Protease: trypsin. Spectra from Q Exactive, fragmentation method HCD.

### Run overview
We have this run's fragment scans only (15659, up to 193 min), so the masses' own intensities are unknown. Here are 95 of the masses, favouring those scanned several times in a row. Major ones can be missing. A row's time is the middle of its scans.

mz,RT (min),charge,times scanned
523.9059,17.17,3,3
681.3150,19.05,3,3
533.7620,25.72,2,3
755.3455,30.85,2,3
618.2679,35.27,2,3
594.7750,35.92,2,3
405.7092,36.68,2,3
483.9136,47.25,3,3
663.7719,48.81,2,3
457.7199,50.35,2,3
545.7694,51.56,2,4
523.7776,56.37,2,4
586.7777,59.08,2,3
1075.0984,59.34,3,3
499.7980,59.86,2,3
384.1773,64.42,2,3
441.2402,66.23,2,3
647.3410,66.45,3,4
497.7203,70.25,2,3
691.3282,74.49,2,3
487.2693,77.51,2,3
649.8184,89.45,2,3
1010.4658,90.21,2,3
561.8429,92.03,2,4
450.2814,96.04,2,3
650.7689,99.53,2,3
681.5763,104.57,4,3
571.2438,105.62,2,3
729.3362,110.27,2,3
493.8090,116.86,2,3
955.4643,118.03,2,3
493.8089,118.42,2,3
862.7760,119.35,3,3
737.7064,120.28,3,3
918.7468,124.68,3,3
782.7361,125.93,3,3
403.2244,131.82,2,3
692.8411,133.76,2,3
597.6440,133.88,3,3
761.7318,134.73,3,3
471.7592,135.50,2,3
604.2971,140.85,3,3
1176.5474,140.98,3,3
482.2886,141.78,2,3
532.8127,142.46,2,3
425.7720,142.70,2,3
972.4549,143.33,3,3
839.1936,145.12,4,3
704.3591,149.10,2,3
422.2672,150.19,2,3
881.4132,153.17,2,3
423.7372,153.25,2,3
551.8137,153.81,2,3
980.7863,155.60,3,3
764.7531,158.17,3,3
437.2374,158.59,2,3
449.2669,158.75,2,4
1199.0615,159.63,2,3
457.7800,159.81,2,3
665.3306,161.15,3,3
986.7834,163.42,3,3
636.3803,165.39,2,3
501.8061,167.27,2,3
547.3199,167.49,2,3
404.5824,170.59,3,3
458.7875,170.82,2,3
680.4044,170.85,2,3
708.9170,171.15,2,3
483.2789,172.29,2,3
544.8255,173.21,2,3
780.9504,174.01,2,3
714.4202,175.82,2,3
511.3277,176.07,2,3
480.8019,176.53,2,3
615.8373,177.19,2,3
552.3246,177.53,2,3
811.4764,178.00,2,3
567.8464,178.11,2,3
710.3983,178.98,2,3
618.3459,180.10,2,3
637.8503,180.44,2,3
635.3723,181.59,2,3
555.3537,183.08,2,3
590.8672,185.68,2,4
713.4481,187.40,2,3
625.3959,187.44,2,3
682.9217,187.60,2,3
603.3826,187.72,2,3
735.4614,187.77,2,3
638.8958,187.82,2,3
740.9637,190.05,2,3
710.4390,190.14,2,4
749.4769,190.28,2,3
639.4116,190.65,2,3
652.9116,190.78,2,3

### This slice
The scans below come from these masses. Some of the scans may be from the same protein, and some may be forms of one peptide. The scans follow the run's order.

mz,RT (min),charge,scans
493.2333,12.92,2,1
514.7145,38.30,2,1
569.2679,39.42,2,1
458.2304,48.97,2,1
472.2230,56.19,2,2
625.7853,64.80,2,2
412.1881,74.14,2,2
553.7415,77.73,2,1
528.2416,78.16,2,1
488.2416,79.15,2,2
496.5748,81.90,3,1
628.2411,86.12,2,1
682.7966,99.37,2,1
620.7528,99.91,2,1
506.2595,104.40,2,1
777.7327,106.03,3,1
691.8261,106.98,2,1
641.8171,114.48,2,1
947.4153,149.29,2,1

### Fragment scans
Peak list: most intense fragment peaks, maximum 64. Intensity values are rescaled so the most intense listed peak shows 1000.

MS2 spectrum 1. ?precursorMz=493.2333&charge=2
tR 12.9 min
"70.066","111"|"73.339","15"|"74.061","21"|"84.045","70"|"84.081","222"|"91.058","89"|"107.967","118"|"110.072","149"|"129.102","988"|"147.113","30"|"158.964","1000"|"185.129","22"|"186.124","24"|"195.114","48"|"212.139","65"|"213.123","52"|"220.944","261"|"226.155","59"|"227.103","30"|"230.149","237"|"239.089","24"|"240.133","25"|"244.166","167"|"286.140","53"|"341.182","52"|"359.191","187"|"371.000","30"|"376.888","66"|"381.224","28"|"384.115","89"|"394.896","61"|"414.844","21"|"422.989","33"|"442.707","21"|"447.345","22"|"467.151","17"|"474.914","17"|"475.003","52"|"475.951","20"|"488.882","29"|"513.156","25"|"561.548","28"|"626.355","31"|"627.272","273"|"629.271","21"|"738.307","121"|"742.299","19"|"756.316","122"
Identified fragments:
| m/z | ion |
|---|---|
| 147.11 | y1 +K |
| 244.17 | y2 +P |
| 381.22 | y3 +H |
| 627.27 | y5 +PC[+45.9877] |
| 756.32 | y6 +E |
| 442.71 | y7 2+ +K |
| 230.15 | b2 +TK |
| 359.19 | b3 +E |
| 742.30 | b6 +PC[+45.9877]H |
| 129.10 | y1-H2O |
| 226.16 | y2-H2O |
| 738.31 | y6-H2O |
| 212.14 | b2-H2O |
| 213.12 | b2-NH3 |
| 341.18 | b3-H2O |
| 74.06 | a1 |
| 384.12 | internal-PC[+45.9877]H |
| 513.16 | internal-EPC[+45.9877]H |
| 70.07 | imm P |
| 84.05 | imm E-H2O |
| 84.08 | imm K-NH3 |
| 110.07 | imm H |
Proposed sequence: TKEPC[+45.9877]HPK (prob. 0.90)

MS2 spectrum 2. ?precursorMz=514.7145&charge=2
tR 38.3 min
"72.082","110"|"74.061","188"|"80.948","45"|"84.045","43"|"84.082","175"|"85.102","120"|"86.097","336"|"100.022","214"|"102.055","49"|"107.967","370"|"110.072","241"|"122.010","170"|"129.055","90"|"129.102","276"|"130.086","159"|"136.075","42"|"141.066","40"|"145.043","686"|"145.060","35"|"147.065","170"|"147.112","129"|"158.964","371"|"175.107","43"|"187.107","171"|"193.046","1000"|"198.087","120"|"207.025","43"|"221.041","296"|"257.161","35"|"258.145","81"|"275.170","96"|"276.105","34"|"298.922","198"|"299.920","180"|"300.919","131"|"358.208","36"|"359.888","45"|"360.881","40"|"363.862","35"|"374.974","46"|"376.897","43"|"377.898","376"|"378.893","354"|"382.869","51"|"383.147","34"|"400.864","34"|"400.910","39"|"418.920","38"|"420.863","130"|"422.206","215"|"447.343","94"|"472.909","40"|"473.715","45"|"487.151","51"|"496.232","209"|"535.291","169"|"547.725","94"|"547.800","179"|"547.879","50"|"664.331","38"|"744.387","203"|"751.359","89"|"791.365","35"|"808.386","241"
Identified fragments:
| m/z | ion |
|---|---|
| 147.11 | y1 +K |
| 275.17 | y2 +Q |
| 422.21 | y3 +M[+15.9949] |
| 535.29 | y4 +I |
| 664.33 | y5 +E |
| 751.36 | y6 +S |
| 808.39 | y7 +G |
| 221.04 | b2 +AC[+45.9877] |
| 129.10 | y1-H2O |
| 130.09 | y1-NH3 |
| 257.16 | y2-H2O |
| 258.15 | y2-NH3 |
| 358.21 | y3-CH4SO |
| 744.39 | y7-CH4SO |
| 791.37 | y7-NH3 |
| 193.05 | a2 |
| 84.05 | imm E-H2O |
| 84.08 | imm K-NH3 |
| 86.10 | imm L/I |
| 102.06 | imm E |
Proposed sequence: AC[+45.9877]GSEIM[+15.9949]QK (prob. 0.90)

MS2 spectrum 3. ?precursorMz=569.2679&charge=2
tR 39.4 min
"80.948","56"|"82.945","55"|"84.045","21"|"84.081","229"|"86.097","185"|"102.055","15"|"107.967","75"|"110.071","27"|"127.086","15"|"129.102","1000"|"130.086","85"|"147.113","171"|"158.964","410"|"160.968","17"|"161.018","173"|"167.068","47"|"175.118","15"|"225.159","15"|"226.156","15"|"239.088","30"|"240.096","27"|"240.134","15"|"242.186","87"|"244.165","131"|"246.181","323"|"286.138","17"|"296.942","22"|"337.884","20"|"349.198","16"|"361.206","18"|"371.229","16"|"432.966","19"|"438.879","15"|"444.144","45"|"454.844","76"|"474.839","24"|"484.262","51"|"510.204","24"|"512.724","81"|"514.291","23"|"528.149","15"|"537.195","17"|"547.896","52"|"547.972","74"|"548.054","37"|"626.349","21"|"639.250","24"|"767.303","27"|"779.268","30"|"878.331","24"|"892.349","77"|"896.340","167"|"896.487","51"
Identified fragments:
| m/z | ion |
|---|---|
| 147.11 | y1 +K |
| 246.18 | y2 +V |
| 361.21 | y3 +D |
| 510.20 | y4 +C[+45.9877] |
| 639.25 | y5 +E |
| 767.30 | y6 +Q |
| 896.34 | y7 +E |
| 512.72 | y8 2+ +K |
| 242.19 | b2 +LK |
| 371.23 | b3 +E |
| 892.35 | b7 |
| 129.10 | y1-H2O |
| 130.09 | y1-NH3 |
| 878.33 | y7-H2O |
| 225.16 | b2-NH3 |
| 84.05 | imm E-H2O |
| 84.08 | imm K-NH3 |
| 86.10 | imm L/I |
| 102.06 | imm E |
Proposed sequence: LKEQEC[+45.9877]DVK (prob. 0.90)

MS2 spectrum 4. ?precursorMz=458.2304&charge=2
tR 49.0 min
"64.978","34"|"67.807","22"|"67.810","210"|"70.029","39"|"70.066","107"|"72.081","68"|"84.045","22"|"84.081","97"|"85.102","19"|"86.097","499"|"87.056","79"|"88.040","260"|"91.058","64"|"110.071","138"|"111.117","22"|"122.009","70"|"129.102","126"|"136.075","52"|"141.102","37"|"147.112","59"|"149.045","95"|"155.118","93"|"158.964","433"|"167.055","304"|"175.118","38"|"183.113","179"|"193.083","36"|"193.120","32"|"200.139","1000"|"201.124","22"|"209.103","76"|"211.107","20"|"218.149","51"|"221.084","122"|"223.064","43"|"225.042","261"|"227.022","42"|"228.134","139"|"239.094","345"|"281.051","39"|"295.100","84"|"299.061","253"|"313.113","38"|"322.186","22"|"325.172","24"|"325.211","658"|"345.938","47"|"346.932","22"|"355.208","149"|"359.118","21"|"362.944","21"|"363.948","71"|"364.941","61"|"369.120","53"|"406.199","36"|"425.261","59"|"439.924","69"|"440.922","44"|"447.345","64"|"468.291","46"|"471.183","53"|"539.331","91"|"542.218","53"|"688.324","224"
Identified fragments:
| m/z | ion |
|---|---|
| 147.11 | y1 +K |
| 218.15 | y2 +A |
| 355.21 | y3 +H |
| 468.29 | y4 +I |
| 539.33 | y5 +A |
| 688.32 | y6 +C[+45.9877] |
| 228.13 | b2 +NL |
| 129.10 | y1-H2O |
| 201.12 | y2-NH3 |
| 211.11 | b2-NH3 |
| 359.12 | b3-H2O |
| 87.06 | a1 |
| 200.14 | a2 |
| 322.19 | internal-AIH |
| 471.18 | internal-C[+45.9877]AIH |
| 84.08 | imm K-NH3 |
| 86.10 | imm L/I |
| 110.07 | imm H |
Proposed sequence: NLC[+45.9877]AIHAK (prob. 0.90)
Source protein: Histone H3.3 (HTR4, P59169) (or a close relative)

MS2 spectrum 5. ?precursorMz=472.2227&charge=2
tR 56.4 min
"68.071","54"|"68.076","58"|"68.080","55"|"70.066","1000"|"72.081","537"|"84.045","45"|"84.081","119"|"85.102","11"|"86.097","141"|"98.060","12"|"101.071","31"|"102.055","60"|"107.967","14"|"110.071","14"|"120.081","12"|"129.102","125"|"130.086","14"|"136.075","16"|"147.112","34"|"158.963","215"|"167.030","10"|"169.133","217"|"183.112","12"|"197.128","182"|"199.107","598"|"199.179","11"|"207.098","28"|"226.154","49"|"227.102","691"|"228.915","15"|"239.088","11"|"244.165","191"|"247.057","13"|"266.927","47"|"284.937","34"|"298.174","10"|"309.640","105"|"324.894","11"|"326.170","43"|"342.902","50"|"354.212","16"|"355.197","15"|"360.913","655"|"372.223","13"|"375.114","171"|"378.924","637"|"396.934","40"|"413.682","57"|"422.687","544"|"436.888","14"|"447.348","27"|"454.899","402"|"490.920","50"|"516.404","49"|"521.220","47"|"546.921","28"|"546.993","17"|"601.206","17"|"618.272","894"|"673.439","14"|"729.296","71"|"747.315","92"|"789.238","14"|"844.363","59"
Identified fragments:
| m/z | ion |
|---|---|
| 147.11 | y1 +K |
| 244.17 | y2 +P |
| 372.22 | y3 +Q |
| 521.22 | y4 +C[+45.9877] |
| 618.27 | y5 +P |
| 309.64 | y5 2+ |
| 747.32 | y6 +E |
| 844.36 | y7 +P |
| 422.69 | y7 2+ |
| 197.13 | b2 +VP |
| 326.17 | b3 +E |
| 129.10 | y1-H2O |
| 130.09 | y1-NH3 |
| 226.15 | y2-H2O |
| 354.21 | y3-H2O |
| 355.20 | y3-NH3 |
| 413.68 | y7-H2O 2+ |
| 169.13 | a2 |
| 298.17 | a3 |
| 199.11 | internal-PE-CO |
| 227.10 | internal-PE |
| 247.06 | internal-PC[+45.9877] |
| 375.11 | internal-PC[+45.9877]Q |
| 601.21 | internal-PEPC[+45.9877]Q |
| 70.07 | imm P |
| 72.08 | imm V |
| 84.05 | imm E-H2O |
| 84.08 | imm K-NH3 |
| 101.07 | imm Q |
| 102.06 | imm E |
Proposed sequence: VPEPC[+45.9877]QPK (prob. 0.90)

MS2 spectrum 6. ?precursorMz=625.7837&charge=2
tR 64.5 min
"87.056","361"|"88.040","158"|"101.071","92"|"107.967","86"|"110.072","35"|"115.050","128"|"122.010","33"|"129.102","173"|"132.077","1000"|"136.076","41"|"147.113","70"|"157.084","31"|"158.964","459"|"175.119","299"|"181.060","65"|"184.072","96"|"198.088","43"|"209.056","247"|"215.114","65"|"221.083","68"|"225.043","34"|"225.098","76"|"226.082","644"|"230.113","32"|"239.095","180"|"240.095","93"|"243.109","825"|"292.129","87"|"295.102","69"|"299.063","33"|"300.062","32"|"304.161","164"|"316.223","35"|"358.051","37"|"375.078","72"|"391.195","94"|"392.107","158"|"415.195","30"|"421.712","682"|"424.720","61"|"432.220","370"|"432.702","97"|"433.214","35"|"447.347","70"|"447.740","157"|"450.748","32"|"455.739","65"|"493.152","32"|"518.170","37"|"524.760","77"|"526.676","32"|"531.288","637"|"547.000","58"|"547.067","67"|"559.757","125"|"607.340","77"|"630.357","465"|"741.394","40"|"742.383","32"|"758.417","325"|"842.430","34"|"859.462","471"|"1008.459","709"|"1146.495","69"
Identified fragments:
| m/z | ion |
|---|---|
| 175.12 | y1 +R |
| 304.16 | y2 +E |
| 432.22 | y3 +Q |
| 531.29 | y4 +V |
| 630.36 | y5 +V |
| 758.42 | y6 +Q |
| 859.46 | y7 +T |
| 1008.46 | y8 +C[+45.9877] |
| 243.11 | b2 +NQ |
| 392.11 | b3 +C[+45.9877] |
| 493.15 | b4 +T |
| 415.20 | y3-NH3 |
| 741.39 | y6-NH3 |
| 842.43 | y7-NH3 |
| 559.76 | y9-H2O 2+ |
| 225.10 | b2-H2O |
| 226.08 | b2-NH3 |
| 375.08 | b3-NH3 |
| 87.06 | a1 |
| 215.11 | a2 |
| 230.11 | internal-TQ |
| 101.07 | imm Q |
Proposed sequence: NQC[+45.9877]TQVVQER (prob. 0.90)

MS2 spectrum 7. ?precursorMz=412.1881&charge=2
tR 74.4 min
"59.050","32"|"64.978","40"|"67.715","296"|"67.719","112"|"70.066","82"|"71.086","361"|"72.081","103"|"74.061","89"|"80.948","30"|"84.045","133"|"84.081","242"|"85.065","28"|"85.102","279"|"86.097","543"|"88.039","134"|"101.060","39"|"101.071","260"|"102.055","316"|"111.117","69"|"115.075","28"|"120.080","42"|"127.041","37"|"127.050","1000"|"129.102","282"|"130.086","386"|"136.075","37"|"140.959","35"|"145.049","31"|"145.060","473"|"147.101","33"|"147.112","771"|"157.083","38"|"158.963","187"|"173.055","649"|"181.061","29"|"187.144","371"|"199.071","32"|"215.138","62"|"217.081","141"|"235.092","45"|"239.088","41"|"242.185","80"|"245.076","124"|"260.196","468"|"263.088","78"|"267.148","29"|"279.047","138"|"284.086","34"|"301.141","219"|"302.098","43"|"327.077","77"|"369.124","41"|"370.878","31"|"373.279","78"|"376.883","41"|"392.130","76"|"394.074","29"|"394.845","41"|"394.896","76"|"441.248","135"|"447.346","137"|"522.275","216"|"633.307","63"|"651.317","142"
Identified fragments:
| m/z | ion |
|---|---|
| 147.11 | y1 +K |
| 260.20 | y2 +L |
| 373.28 | y3 +I |
| 522.28 | y4 +C[+45.9877] |
| 651.32 | y5 +E |
| 173.06 | b2 +GD |
| 302.10 | b3 +E |
| 129.10 | y1-H2O |
| 130.09 | y1-NH3 |
| 242.19 | y2-H2O |
| 633.31 | y5-H2O |
| 284.09 | b3-H2O |
| 145.06 | a2 |
| 392.13 | internal-EC[+45.9877]I |
| 394.07 | internal-DEC[+45.9877] |
| 84.05 | imm E-H2O |
| 84.08 | imm K-NH3 |
| 86.10 | imm L/I |
| 88.04 | imm D |
| 102.06 | imm E |
Proposed sequence: GDEC[+45.9877]ILK (prob. 0.90)

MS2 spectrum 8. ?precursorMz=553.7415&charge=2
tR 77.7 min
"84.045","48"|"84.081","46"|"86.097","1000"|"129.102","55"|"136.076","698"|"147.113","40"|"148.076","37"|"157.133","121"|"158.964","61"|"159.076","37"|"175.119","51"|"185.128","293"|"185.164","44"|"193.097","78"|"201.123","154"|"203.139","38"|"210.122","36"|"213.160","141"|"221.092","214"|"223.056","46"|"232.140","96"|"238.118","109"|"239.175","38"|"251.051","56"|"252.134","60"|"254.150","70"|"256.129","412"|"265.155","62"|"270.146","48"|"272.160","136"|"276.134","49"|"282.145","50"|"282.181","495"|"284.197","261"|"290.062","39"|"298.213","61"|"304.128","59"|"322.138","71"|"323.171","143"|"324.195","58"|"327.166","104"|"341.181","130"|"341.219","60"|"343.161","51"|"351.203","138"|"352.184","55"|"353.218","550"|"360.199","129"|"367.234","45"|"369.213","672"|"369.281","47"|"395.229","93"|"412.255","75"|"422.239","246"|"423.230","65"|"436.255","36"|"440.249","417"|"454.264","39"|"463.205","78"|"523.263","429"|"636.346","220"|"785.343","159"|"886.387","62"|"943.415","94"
Identified fragments:
| m/z | ion |
|---|---|
| 175.12 | y1 +R |
| 232.14 | y2 +G |
| 360.20 | y3 +Q |
| 523.26 | y4 +Y |
| 636.35 | y5 +I |
| 785.34 | y6 +C[+45.9877] |
| 886.39 | y7 +T |
| 943.42 | y8 +G |
| 221.09 | b2 +YG |
| 322.14 | b3 +T |
| 463.21 | y8-H2O 2+ |
| 304.13 | b3-H2O |
| 193.10 | a2 |
| 84.05 | imm Q-NH3 |
| 86.10 | imm L/I |
| 136.08 | imm Y |
Proposed sequence: YGTC[+45.9877]IYQGR (prob. 0.90)

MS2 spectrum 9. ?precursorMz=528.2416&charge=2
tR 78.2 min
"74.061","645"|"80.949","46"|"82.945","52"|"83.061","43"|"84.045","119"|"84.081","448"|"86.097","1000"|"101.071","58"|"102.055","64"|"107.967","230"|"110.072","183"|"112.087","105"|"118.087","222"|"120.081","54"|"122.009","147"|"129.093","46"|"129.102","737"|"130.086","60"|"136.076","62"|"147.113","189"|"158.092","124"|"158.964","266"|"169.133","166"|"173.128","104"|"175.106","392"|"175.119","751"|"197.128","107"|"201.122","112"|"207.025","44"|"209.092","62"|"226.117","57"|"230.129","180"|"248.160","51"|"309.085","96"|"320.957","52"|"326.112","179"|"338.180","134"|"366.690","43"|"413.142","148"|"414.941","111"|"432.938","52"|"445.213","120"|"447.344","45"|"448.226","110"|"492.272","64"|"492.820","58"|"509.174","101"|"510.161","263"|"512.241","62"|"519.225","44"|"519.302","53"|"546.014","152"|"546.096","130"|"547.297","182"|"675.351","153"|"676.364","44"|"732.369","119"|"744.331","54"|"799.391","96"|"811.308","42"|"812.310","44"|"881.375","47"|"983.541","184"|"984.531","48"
Identified fragments:
| m/z | ion |
|---|---|
| 118.09 | y1 +V |
| 175.11 | y2 +G |
| 509.17 | y5 +QGC[+45.9877] |
| 448.23 | b3 +RQY |
| 547.30 | b4 +V |
| 675.35 | b5 +Q |
| 338.18 | b5 2+ |
| 732.37 | b6 +G |
| 366.69 | b6 2+ |
| 881.38 | b7 +C[+45.9877] |
| 519.30 | a4 |
| 519.23 | p-H2O 2+ |
| 84.05 | imm Q-NH3 |
| 101.07 | imm Q |
| 112.09 | imm R-NH3 |
| 136.08 | imm Y |
Proposed sequence: RQYVQGC[+45.9877]GV (prob. 0.80)

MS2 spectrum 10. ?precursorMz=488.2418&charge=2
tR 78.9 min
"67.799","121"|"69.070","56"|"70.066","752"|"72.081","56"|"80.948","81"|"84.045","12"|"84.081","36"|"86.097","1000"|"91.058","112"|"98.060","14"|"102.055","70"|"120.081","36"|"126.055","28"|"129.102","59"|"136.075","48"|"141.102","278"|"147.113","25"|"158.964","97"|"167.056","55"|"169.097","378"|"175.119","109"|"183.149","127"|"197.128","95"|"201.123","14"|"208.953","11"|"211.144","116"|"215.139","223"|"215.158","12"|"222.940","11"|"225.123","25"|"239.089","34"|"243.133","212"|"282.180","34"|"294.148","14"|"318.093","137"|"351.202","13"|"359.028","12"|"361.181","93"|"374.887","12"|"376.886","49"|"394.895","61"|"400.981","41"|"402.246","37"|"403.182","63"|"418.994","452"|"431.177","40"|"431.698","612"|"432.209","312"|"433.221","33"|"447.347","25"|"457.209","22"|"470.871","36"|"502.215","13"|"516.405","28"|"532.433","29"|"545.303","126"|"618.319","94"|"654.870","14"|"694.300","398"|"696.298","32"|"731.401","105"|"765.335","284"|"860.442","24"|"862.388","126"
Identified fragments:
| m/z | ion |
|---|---|
| 175.12 | y1 +R |
| 361.18 | y3 +GE |
| 545.30 | y5 +IA |
| 694.30 | y6 +C[+45.9877] |
| 765.34 | y7 +A |
| 862.39 | y8 +P |
| 431.70 | y8 2+ |
| 211.14 | b2 +IP |
| 282.18 | b3 +A |
| 431.18 | b4 +C[+45.9877] |
| 183.15 | a2 |
| 403.18 | a4 |
| 141.10 | internal-PA-CO |
| 169.10 | internal-PA |
| 318.09 | internal-PAC[+45.9877] |
| 502.22 | internal-PAC[+45.9877]IA |
| 70.07 | imm P |
| 84.05 | imm E-H2O |
| 86.10 | imm L/I |
| 102.06 | imm E |
Proposed sequence: IPAC[+45.9877]IAGER (prob. 0.90)

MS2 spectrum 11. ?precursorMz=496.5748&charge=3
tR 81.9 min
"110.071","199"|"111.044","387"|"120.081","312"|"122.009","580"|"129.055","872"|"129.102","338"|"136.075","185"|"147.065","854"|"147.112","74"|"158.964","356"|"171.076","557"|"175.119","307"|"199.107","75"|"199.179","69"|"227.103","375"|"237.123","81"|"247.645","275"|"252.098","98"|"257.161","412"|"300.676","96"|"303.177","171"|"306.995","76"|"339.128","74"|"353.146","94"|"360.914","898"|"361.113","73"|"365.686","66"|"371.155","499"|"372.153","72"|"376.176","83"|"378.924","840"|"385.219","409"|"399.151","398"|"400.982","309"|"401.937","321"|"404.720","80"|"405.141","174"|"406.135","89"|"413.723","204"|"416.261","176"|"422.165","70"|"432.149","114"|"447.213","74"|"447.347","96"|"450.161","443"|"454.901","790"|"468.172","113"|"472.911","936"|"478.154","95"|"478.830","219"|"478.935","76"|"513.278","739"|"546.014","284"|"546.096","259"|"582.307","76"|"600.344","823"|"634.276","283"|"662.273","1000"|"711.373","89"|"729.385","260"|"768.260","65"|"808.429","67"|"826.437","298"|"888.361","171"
Identified fragments:
| m/z | ion |
|---|---|
| 175.12 | y1 +R |
| 303.18 | y2 +Q |
| 416.26 | y3 +L |
| 257.16 | y4 2+ +P |
| 600.34 | y5 +S |
| 300.68 | y5 2+ |
| 729.39 | y6 +E |
| 826.44 | y7 +P |
| 413.72 | y7 2+ |
| 385.22 | b3 +RLD |
| 513.28 | b4 +Q |
| 662.27 | b5 +C[+45.9877] |
| 888.36 | b7 +PE |
| 711.37 | y6-H2O |
| 808.43 | y7-H2O |
| 404.72 | y7-H2O 2+ |
| 634.28 | a5 |
Proposed sequence: RLDQC[+45.9877]PESPLQR (prob. 0.90)

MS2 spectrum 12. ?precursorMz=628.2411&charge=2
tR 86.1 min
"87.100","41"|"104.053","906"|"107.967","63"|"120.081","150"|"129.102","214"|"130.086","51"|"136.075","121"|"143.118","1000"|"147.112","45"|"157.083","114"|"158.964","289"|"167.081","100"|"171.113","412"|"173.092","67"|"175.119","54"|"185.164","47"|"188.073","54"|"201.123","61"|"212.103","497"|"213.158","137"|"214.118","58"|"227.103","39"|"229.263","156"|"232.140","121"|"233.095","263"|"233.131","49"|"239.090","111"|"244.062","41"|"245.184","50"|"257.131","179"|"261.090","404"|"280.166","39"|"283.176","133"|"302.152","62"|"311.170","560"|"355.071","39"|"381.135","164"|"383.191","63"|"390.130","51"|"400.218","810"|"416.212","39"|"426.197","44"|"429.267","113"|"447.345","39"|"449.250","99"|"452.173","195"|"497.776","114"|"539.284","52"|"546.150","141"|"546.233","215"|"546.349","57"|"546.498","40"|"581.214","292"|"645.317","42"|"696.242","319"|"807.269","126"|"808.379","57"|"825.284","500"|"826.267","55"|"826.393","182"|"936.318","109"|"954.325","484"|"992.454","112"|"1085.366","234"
Identified fragments:
| m/z | ion |
|---|---|
| 175.12 | y1 +R |
| 232.14 | y2 +G |
| 381.14 | y3 +C[+45.9877] |
| 452.17 | y4 +A |
| 581.21 | y5 +E |
| 696.24 | y6 +D |
| 825.28 | y7 +E |
| 954.33 | y8 +E |
| 1085.37 | y9 +M |
| 171.11 | b2 +GI |
| 302.15 | b3 +M |
| 807.27 | y7-H2O |
| 936.32 | y8-H2O |
| 143.12 | a2 |
| 233.10 | internal-ME-CO |
| 261.09 | internal-ME |
| 390.13 | internal-MEE |
| 104.05 | imm M |
Proposed sequence: GIMEEDEAC[+45.9877]GR (prob. 0.90)

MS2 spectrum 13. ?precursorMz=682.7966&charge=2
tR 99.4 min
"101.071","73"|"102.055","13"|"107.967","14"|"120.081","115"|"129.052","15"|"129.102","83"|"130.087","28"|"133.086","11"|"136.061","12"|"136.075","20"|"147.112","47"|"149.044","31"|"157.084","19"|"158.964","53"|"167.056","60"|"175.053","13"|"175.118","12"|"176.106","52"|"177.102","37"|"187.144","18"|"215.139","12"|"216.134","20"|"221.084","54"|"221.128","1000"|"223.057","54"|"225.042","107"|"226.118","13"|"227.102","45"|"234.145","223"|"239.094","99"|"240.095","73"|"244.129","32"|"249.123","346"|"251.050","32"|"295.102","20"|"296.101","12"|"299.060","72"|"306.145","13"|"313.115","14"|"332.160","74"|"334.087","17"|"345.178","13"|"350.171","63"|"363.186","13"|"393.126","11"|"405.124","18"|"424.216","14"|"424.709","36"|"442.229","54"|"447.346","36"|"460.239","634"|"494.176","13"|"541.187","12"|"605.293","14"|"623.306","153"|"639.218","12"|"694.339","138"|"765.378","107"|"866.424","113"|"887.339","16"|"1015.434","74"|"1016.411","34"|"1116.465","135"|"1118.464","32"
Identified fragments:
| m/z | ion |
|---|---|
| 147.11 | y1 +K |
| 234.15 | y2 +S |
| 363.19 | y3 +E |
| 460.24 | y4 +P |
| 623.31 | y5 +Y |
| 694.34 | y6 +A |
| 765.38 | y7 +A |
| 866.42 | y8 +T |
| 1116.47 | y10 +TC[+45.9877] |
| 249.12 | b2 +TF |
| 350.17 | b3 +T |
| 129.10 | y1-H2O |
| 130.09 | y1-NH3 |
| 216.13 | y2-H2O |
| 345.18 | y3-H2O |
| 442.23 | y4-H2O |
| 605.29 | y5-H2O |
| 424.71 | y8-H2O 2+ |
| 332.16 | b3-H2O |
| 887.34 | b8-H2O |
| 221.13 | a2 |
| 223.06 | internal-TC[+45.9877]-CO |
| 226.12 | internal-TAA-H2O |
| 227.10 | internal-PE |
| 244.13 | internal-TAA |
| 251.05 | internal-TC[+45.9877] |
| 306.15 | internal-AAY |
| 393.13 | internal-C[+45.9877]TAA |
| 102.06 | imm E |
| 120.08 | imm F |
| 136.08 | imm Y |
Proposed sequence: TFTC[+45.9877]TAAYPESK (prob. 0.90)

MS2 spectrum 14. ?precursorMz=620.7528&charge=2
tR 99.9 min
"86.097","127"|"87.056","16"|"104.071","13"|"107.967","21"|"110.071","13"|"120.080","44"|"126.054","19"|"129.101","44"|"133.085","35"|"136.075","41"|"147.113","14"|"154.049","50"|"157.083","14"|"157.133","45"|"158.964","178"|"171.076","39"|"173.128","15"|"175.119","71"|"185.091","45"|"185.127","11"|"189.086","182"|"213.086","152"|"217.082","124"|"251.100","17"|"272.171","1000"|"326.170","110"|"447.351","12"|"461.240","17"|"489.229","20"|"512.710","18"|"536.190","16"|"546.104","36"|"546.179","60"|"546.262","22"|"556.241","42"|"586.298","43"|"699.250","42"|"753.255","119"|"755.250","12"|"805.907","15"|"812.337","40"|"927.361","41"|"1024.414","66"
Identified fragments:
| m/z | ion |
|---|---|
| 175.12 | y1 +R |
| 272.17 | y2 +P |
| 536.19 | y4 +C[+45.9877]D |
| 699.25 | y5 +Y |
| 812.34 | y6 +L |
| 927.36 | y7 +D |
| 1024.41 | y8 +P |
| 512.71 | y8 2+ |
| 217.08 | b2 +SE |
| 189.09 | a2 |
| 185.09 | internal-PD-CO |
| 213.09 | internal-PD |
| 326.17 | internal-PDL |
| 489.23 | internal-PDLY |
| 753.26 | internal-PDLYC[+45.9877]D |
| 86.10 | imm L/I |
| 136.08 | imm Y |
Proposed sequence: SEPDLYC[+45.9877]DPR (prob. 0.90)

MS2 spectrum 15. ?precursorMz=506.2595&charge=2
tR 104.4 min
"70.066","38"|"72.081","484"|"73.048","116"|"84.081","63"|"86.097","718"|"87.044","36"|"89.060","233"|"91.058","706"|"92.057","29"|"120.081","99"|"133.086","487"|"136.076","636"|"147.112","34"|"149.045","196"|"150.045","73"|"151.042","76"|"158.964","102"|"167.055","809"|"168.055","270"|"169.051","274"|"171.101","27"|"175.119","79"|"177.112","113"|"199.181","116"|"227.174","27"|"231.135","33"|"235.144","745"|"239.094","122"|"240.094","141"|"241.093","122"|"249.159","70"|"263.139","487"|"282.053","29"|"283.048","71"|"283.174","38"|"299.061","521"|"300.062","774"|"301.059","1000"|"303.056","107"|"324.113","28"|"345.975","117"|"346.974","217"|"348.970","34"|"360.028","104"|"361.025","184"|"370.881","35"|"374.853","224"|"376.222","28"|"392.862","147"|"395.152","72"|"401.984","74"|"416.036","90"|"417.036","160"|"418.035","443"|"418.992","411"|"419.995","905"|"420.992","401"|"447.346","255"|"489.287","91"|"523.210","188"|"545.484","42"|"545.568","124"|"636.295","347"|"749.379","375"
Identified fragments:
| m/z | ion |
|---|---|
| 175.12 | y1 +R |
| 324.11 | y2 +C[+45.9877] |
| 395.15 | y3 +A |
| 523.21 | y4 +Q |
| 636.30 | y5 +I |
| 749.38 | y6 +I |
| 263.14 | b2 +VY |
| 376.22 | b3 +I |
| 235.14 | a2 |
| 72.08 | imm V |
| 86.10 | imm L/I |
| 136.08 | imm Y |
Proposed sequence: VYIIQAC[+45.9877]R (prob. 0.90)

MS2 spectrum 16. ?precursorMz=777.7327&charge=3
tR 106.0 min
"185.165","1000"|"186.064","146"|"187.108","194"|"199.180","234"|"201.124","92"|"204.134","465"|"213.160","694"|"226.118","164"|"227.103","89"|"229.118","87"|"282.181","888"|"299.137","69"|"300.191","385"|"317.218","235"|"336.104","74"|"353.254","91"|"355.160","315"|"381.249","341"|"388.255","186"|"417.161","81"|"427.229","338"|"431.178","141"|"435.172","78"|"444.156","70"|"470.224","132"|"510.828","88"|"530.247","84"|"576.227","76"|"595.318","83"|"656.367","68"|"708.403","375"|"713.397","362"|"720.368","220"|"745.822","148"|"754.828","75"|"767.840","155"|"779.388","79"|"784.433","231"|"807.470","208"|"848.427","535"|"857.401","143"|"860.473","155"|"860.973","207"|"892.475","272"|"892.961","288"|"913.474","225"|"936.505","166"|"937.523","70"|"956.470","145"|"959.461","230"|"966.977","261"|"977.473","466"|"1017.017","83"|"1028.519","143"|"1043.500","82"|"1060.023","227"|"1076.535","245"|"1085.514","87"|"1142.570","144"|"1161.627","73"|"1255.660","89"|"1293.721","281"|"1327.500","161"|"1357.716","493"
Identified fragments:
| m/z | ion |
|---|---|
| 204.13 | y2 +GK |
| 317.22 | y3 +L |
| 388.26 | y4 +A |
| 720.37 | y7 +GM[+15.9949]Q |
| 848.43 | y9 +AG |
| 977.47 | y10 +E |
| 1076.54 | y11 +V |
| 595.32 | y12 2+ +I |
| 1357.72 | y14 +PA |
| 892.48 | y18 2+ |
| 966.98 | y19 2+ +C[+45.9877] |
| 1060.02 | y21 2+ +SV |
| 213.16 | b2 +VL |
| 300.19 | b3 +S |
| 1142.57 | b11 |
| 1255.66 | b12 +I |
| 187.11 | y2-NH3 |
| 713.40 | y8-CH4SO |
| 784.43 | y9-CH4SO |
| 913.47 | y10-CH4SO |
| 959.46 | y10-H2O |
| 1293.72 | y14-CH4SO |
| 860.47 | y18-CH4SO 2+ |
| 282.18 | b3-H2O |
| 381.25 | b4-H2O |
| 530.25 | b5-H2O |
| 956.47 | b9-H2O |
| 185.17 | a2 |
| 201.12 | internal-LS |
| 229.12 | internal-VE |
| 299.14 | internal-PSN |
| 336.10 | internal-SVC[+45.9877] |
| 427.23 | internal-PSNK |
| 860.97 | y18-CH4SO 2+ M+1 |
Proposed sequence: VLSVC[+45.9877]PSNKPAIVEAGGM[+15.9949]QALGK (prob. 0.90)

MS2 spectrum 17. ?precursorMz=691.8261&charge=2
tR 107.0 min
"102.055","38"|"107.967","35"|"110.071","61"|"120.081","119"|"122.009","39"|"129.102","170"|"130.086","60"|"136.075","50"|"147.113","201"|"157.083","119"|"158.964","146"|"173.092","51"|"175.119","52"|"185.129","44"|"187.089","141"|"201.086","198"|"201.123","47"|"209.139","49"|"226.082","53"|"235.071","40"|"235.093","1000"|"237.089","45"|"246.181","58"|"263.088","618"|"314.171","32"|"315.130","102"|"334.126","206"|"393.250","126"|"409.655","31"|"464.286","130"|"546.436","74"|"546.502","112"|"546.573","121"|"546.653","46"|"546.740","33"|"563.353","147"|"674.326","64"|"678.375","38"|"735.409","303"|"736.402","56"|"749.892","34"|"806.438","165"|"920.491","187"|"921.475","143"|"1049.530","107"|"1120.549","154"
Identified fragments:
| m/z | ion |
|---|---|
| 147.11 | y1 +K |
| 246.18 | y2 +V |
| 393.25 | y3 +F |
| 464.29 | y4 +A |
| 563.35 | y5 +V |
| 678.38 | y6 +D |
| 735.41 | y7 +G |
| 806.44 | y8 +A |
| 920.49 | y9 +N |
| 1049.53 | y10 +E |
| 1120.55 | y11 +A |
| 263.09 | b2 +C[+45.9877]L |
| 334.13 | b3 +A |
| 129.10 | y1-H2O |
| 130.09 | y1-NH3 |
| 122.01 | a1 |
| 235.09 | a2 |
| 173.09 | internal-AE-CO |
| 185.13 | internal-LA |
| 201.09 | internal-AE |
| 314.17 | internal-LAE |
| 315.13 | internal-AEN |
| 102.06 | imm E |
| 120.08 | imm F |
Proposed sequence: C[+45.9877]LAENAGDVAFVK (prob. 0.90)

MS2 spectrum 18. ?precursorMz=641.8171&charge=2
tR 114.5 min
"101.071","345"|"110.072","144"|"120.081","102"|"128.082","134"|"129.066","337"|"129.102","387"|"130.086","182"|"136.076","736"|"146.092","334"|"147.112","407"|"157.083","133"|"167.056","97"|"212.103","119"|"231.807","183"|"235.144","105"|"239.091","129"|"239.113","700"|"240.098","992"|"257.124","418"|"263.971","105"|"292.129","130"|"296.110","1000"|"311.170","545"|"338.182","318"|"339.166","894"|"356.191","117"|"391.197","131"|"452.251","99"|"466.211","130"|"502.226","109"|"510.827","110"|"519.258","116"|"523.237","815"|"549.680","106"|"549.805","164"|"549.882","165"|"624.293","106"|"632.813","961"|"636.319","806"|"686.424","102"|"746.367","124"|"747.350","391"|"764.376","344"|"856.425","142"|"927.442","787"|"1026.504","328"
Identified fragments:
| m/z | ion |
|---|---|
| 147.11 | y1 +K |
| 296.11 | y2 +C[+45.9877] |
| 466.21 | y4 +GI |
| 523.24 | y5 +G |
| 636.32 | y6 +L |
| 764.38 | y7 +Q |
| 927.44 | y8 +Y |
| 1026.50 | y9 +V |
| 257.12 | b2 +QQ |
| 356.19 | b3 +V |
| 519.26 | b4 +Y |
| 129.10 | y1-H2O |
| 130.09 | y1-NH3 |
| 747.35 | y7-NH3 |
| 239.11 | b2-H2O |
| 240.10 | b2-NH3 |
| 338.18 | b3-H2O |
| 339.17 | b3-NH3 |
| 502.23 | b4-NH3 |
| 856.43 | b8-H2O |
| 101.07 | a1 |
| 632.81 | p-H2O 2+ |
| 292.13 | internal-YQ |
| 391.20 | internal-QVY |
| 136.08 | imm Y |
Proposed sequence: QQVYQLGGIC[+45.9877]K (prob. 0.90)

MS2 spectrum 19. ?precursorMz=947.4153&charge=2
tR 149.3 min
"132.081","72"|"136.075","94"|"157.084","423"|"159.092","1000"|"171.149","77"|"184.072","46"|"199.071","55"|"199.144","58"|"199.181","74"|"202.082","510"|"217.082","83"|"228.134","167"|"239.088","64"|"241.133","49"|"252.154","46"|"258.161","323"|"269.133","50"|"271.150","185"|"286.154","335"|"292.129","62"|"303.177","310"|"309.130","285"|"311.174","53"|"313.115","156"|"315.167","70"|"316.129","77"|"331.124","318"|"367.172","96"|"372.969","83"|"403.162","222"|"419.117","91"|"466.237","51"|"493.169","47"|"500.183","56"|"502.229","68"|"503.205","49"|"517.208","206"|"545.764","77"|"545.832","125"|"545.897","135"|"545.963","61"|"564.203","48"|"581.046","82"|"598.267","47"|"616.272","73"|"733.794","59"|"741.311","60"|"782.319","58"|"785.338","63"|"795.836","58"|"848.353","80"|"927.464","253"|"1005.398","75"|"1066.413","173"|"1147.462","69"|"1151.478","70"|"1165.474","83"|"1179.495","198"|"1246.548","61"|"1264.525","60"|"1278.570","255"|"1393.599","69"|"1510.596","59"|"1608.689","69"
Identified fragments:
| m/z | ion |
|---|---|
| 1278.57 | y12 |
| 1393.60 | y13 +D |
| 1608.69 | y15 +NT |
| 286.15 | b2 +ER |
| 616.27 | b5 +NTD |
| 927.46 | y9-CH4SO |
| 795.84 | y15-H2O 2+ |
| 598.27 | b5-H2O |
Proposed sequence: ERNTDQ(deam)ASM(ox)PDNTAAQK (prob. 0.20); alternatively ERNTDQASM(ox)PDNTAAQ(deam)K (prob. 0.10); alternatively ERNTDQASM(ox)PDN(deam)TAAQK (prob. 0.05)
Localization is not certain.

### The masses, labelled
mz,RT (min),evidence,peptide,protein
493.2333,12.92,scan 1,TKEPC[+45.9877]HPK,-
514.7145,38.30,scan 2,AC[+45.9877]GSEIM[+15.9949]QK,-
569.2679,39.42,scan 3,LKEQEC[+45.9877]DVK,-
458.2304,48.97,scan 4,NLC[+45.9877]AIHAK,HTR4 (or a close relative)
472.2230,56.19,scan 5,VPEPC[+45.9877]QPK,-
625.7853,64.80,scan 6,NQC[+45.9877]TQVVQER,-
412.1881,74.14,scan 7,GDEC[+45.9877]ILK,-
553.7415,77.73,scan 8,YGTC[+45.9877]IYQGR,-
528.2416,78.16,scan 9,RQYVQGC[+45.9877]GV (uncertain),-
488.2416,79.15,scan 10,IPAC[+45.9877]IAGER,-
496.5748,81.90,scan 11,RLDQC[+45.9877]PESPLQR,-
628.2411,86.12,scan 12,GIMEEDEAC[+45.9877]GR,-
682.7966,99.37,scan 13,TFTC[+45.9877]TAAYPESK,-
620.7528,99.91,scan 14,SEPDLYC[+45.9877]DPR,-
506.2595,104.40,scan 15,VYIIQAC[+45.9877]R,-
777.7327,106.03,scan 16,VLSVC[+45.9877]PSNKPAIVEAGGM[+15.9949]QALGK,-
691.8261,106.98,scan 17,C[+45.9877]LAENAGDVAFVK,-
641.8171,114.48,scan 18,QQVYQLGGIC[+45.9877]K,-
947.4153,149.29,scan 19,ERNTDQ(deam)ASM(ox)PDNTAAQK (only a guess),-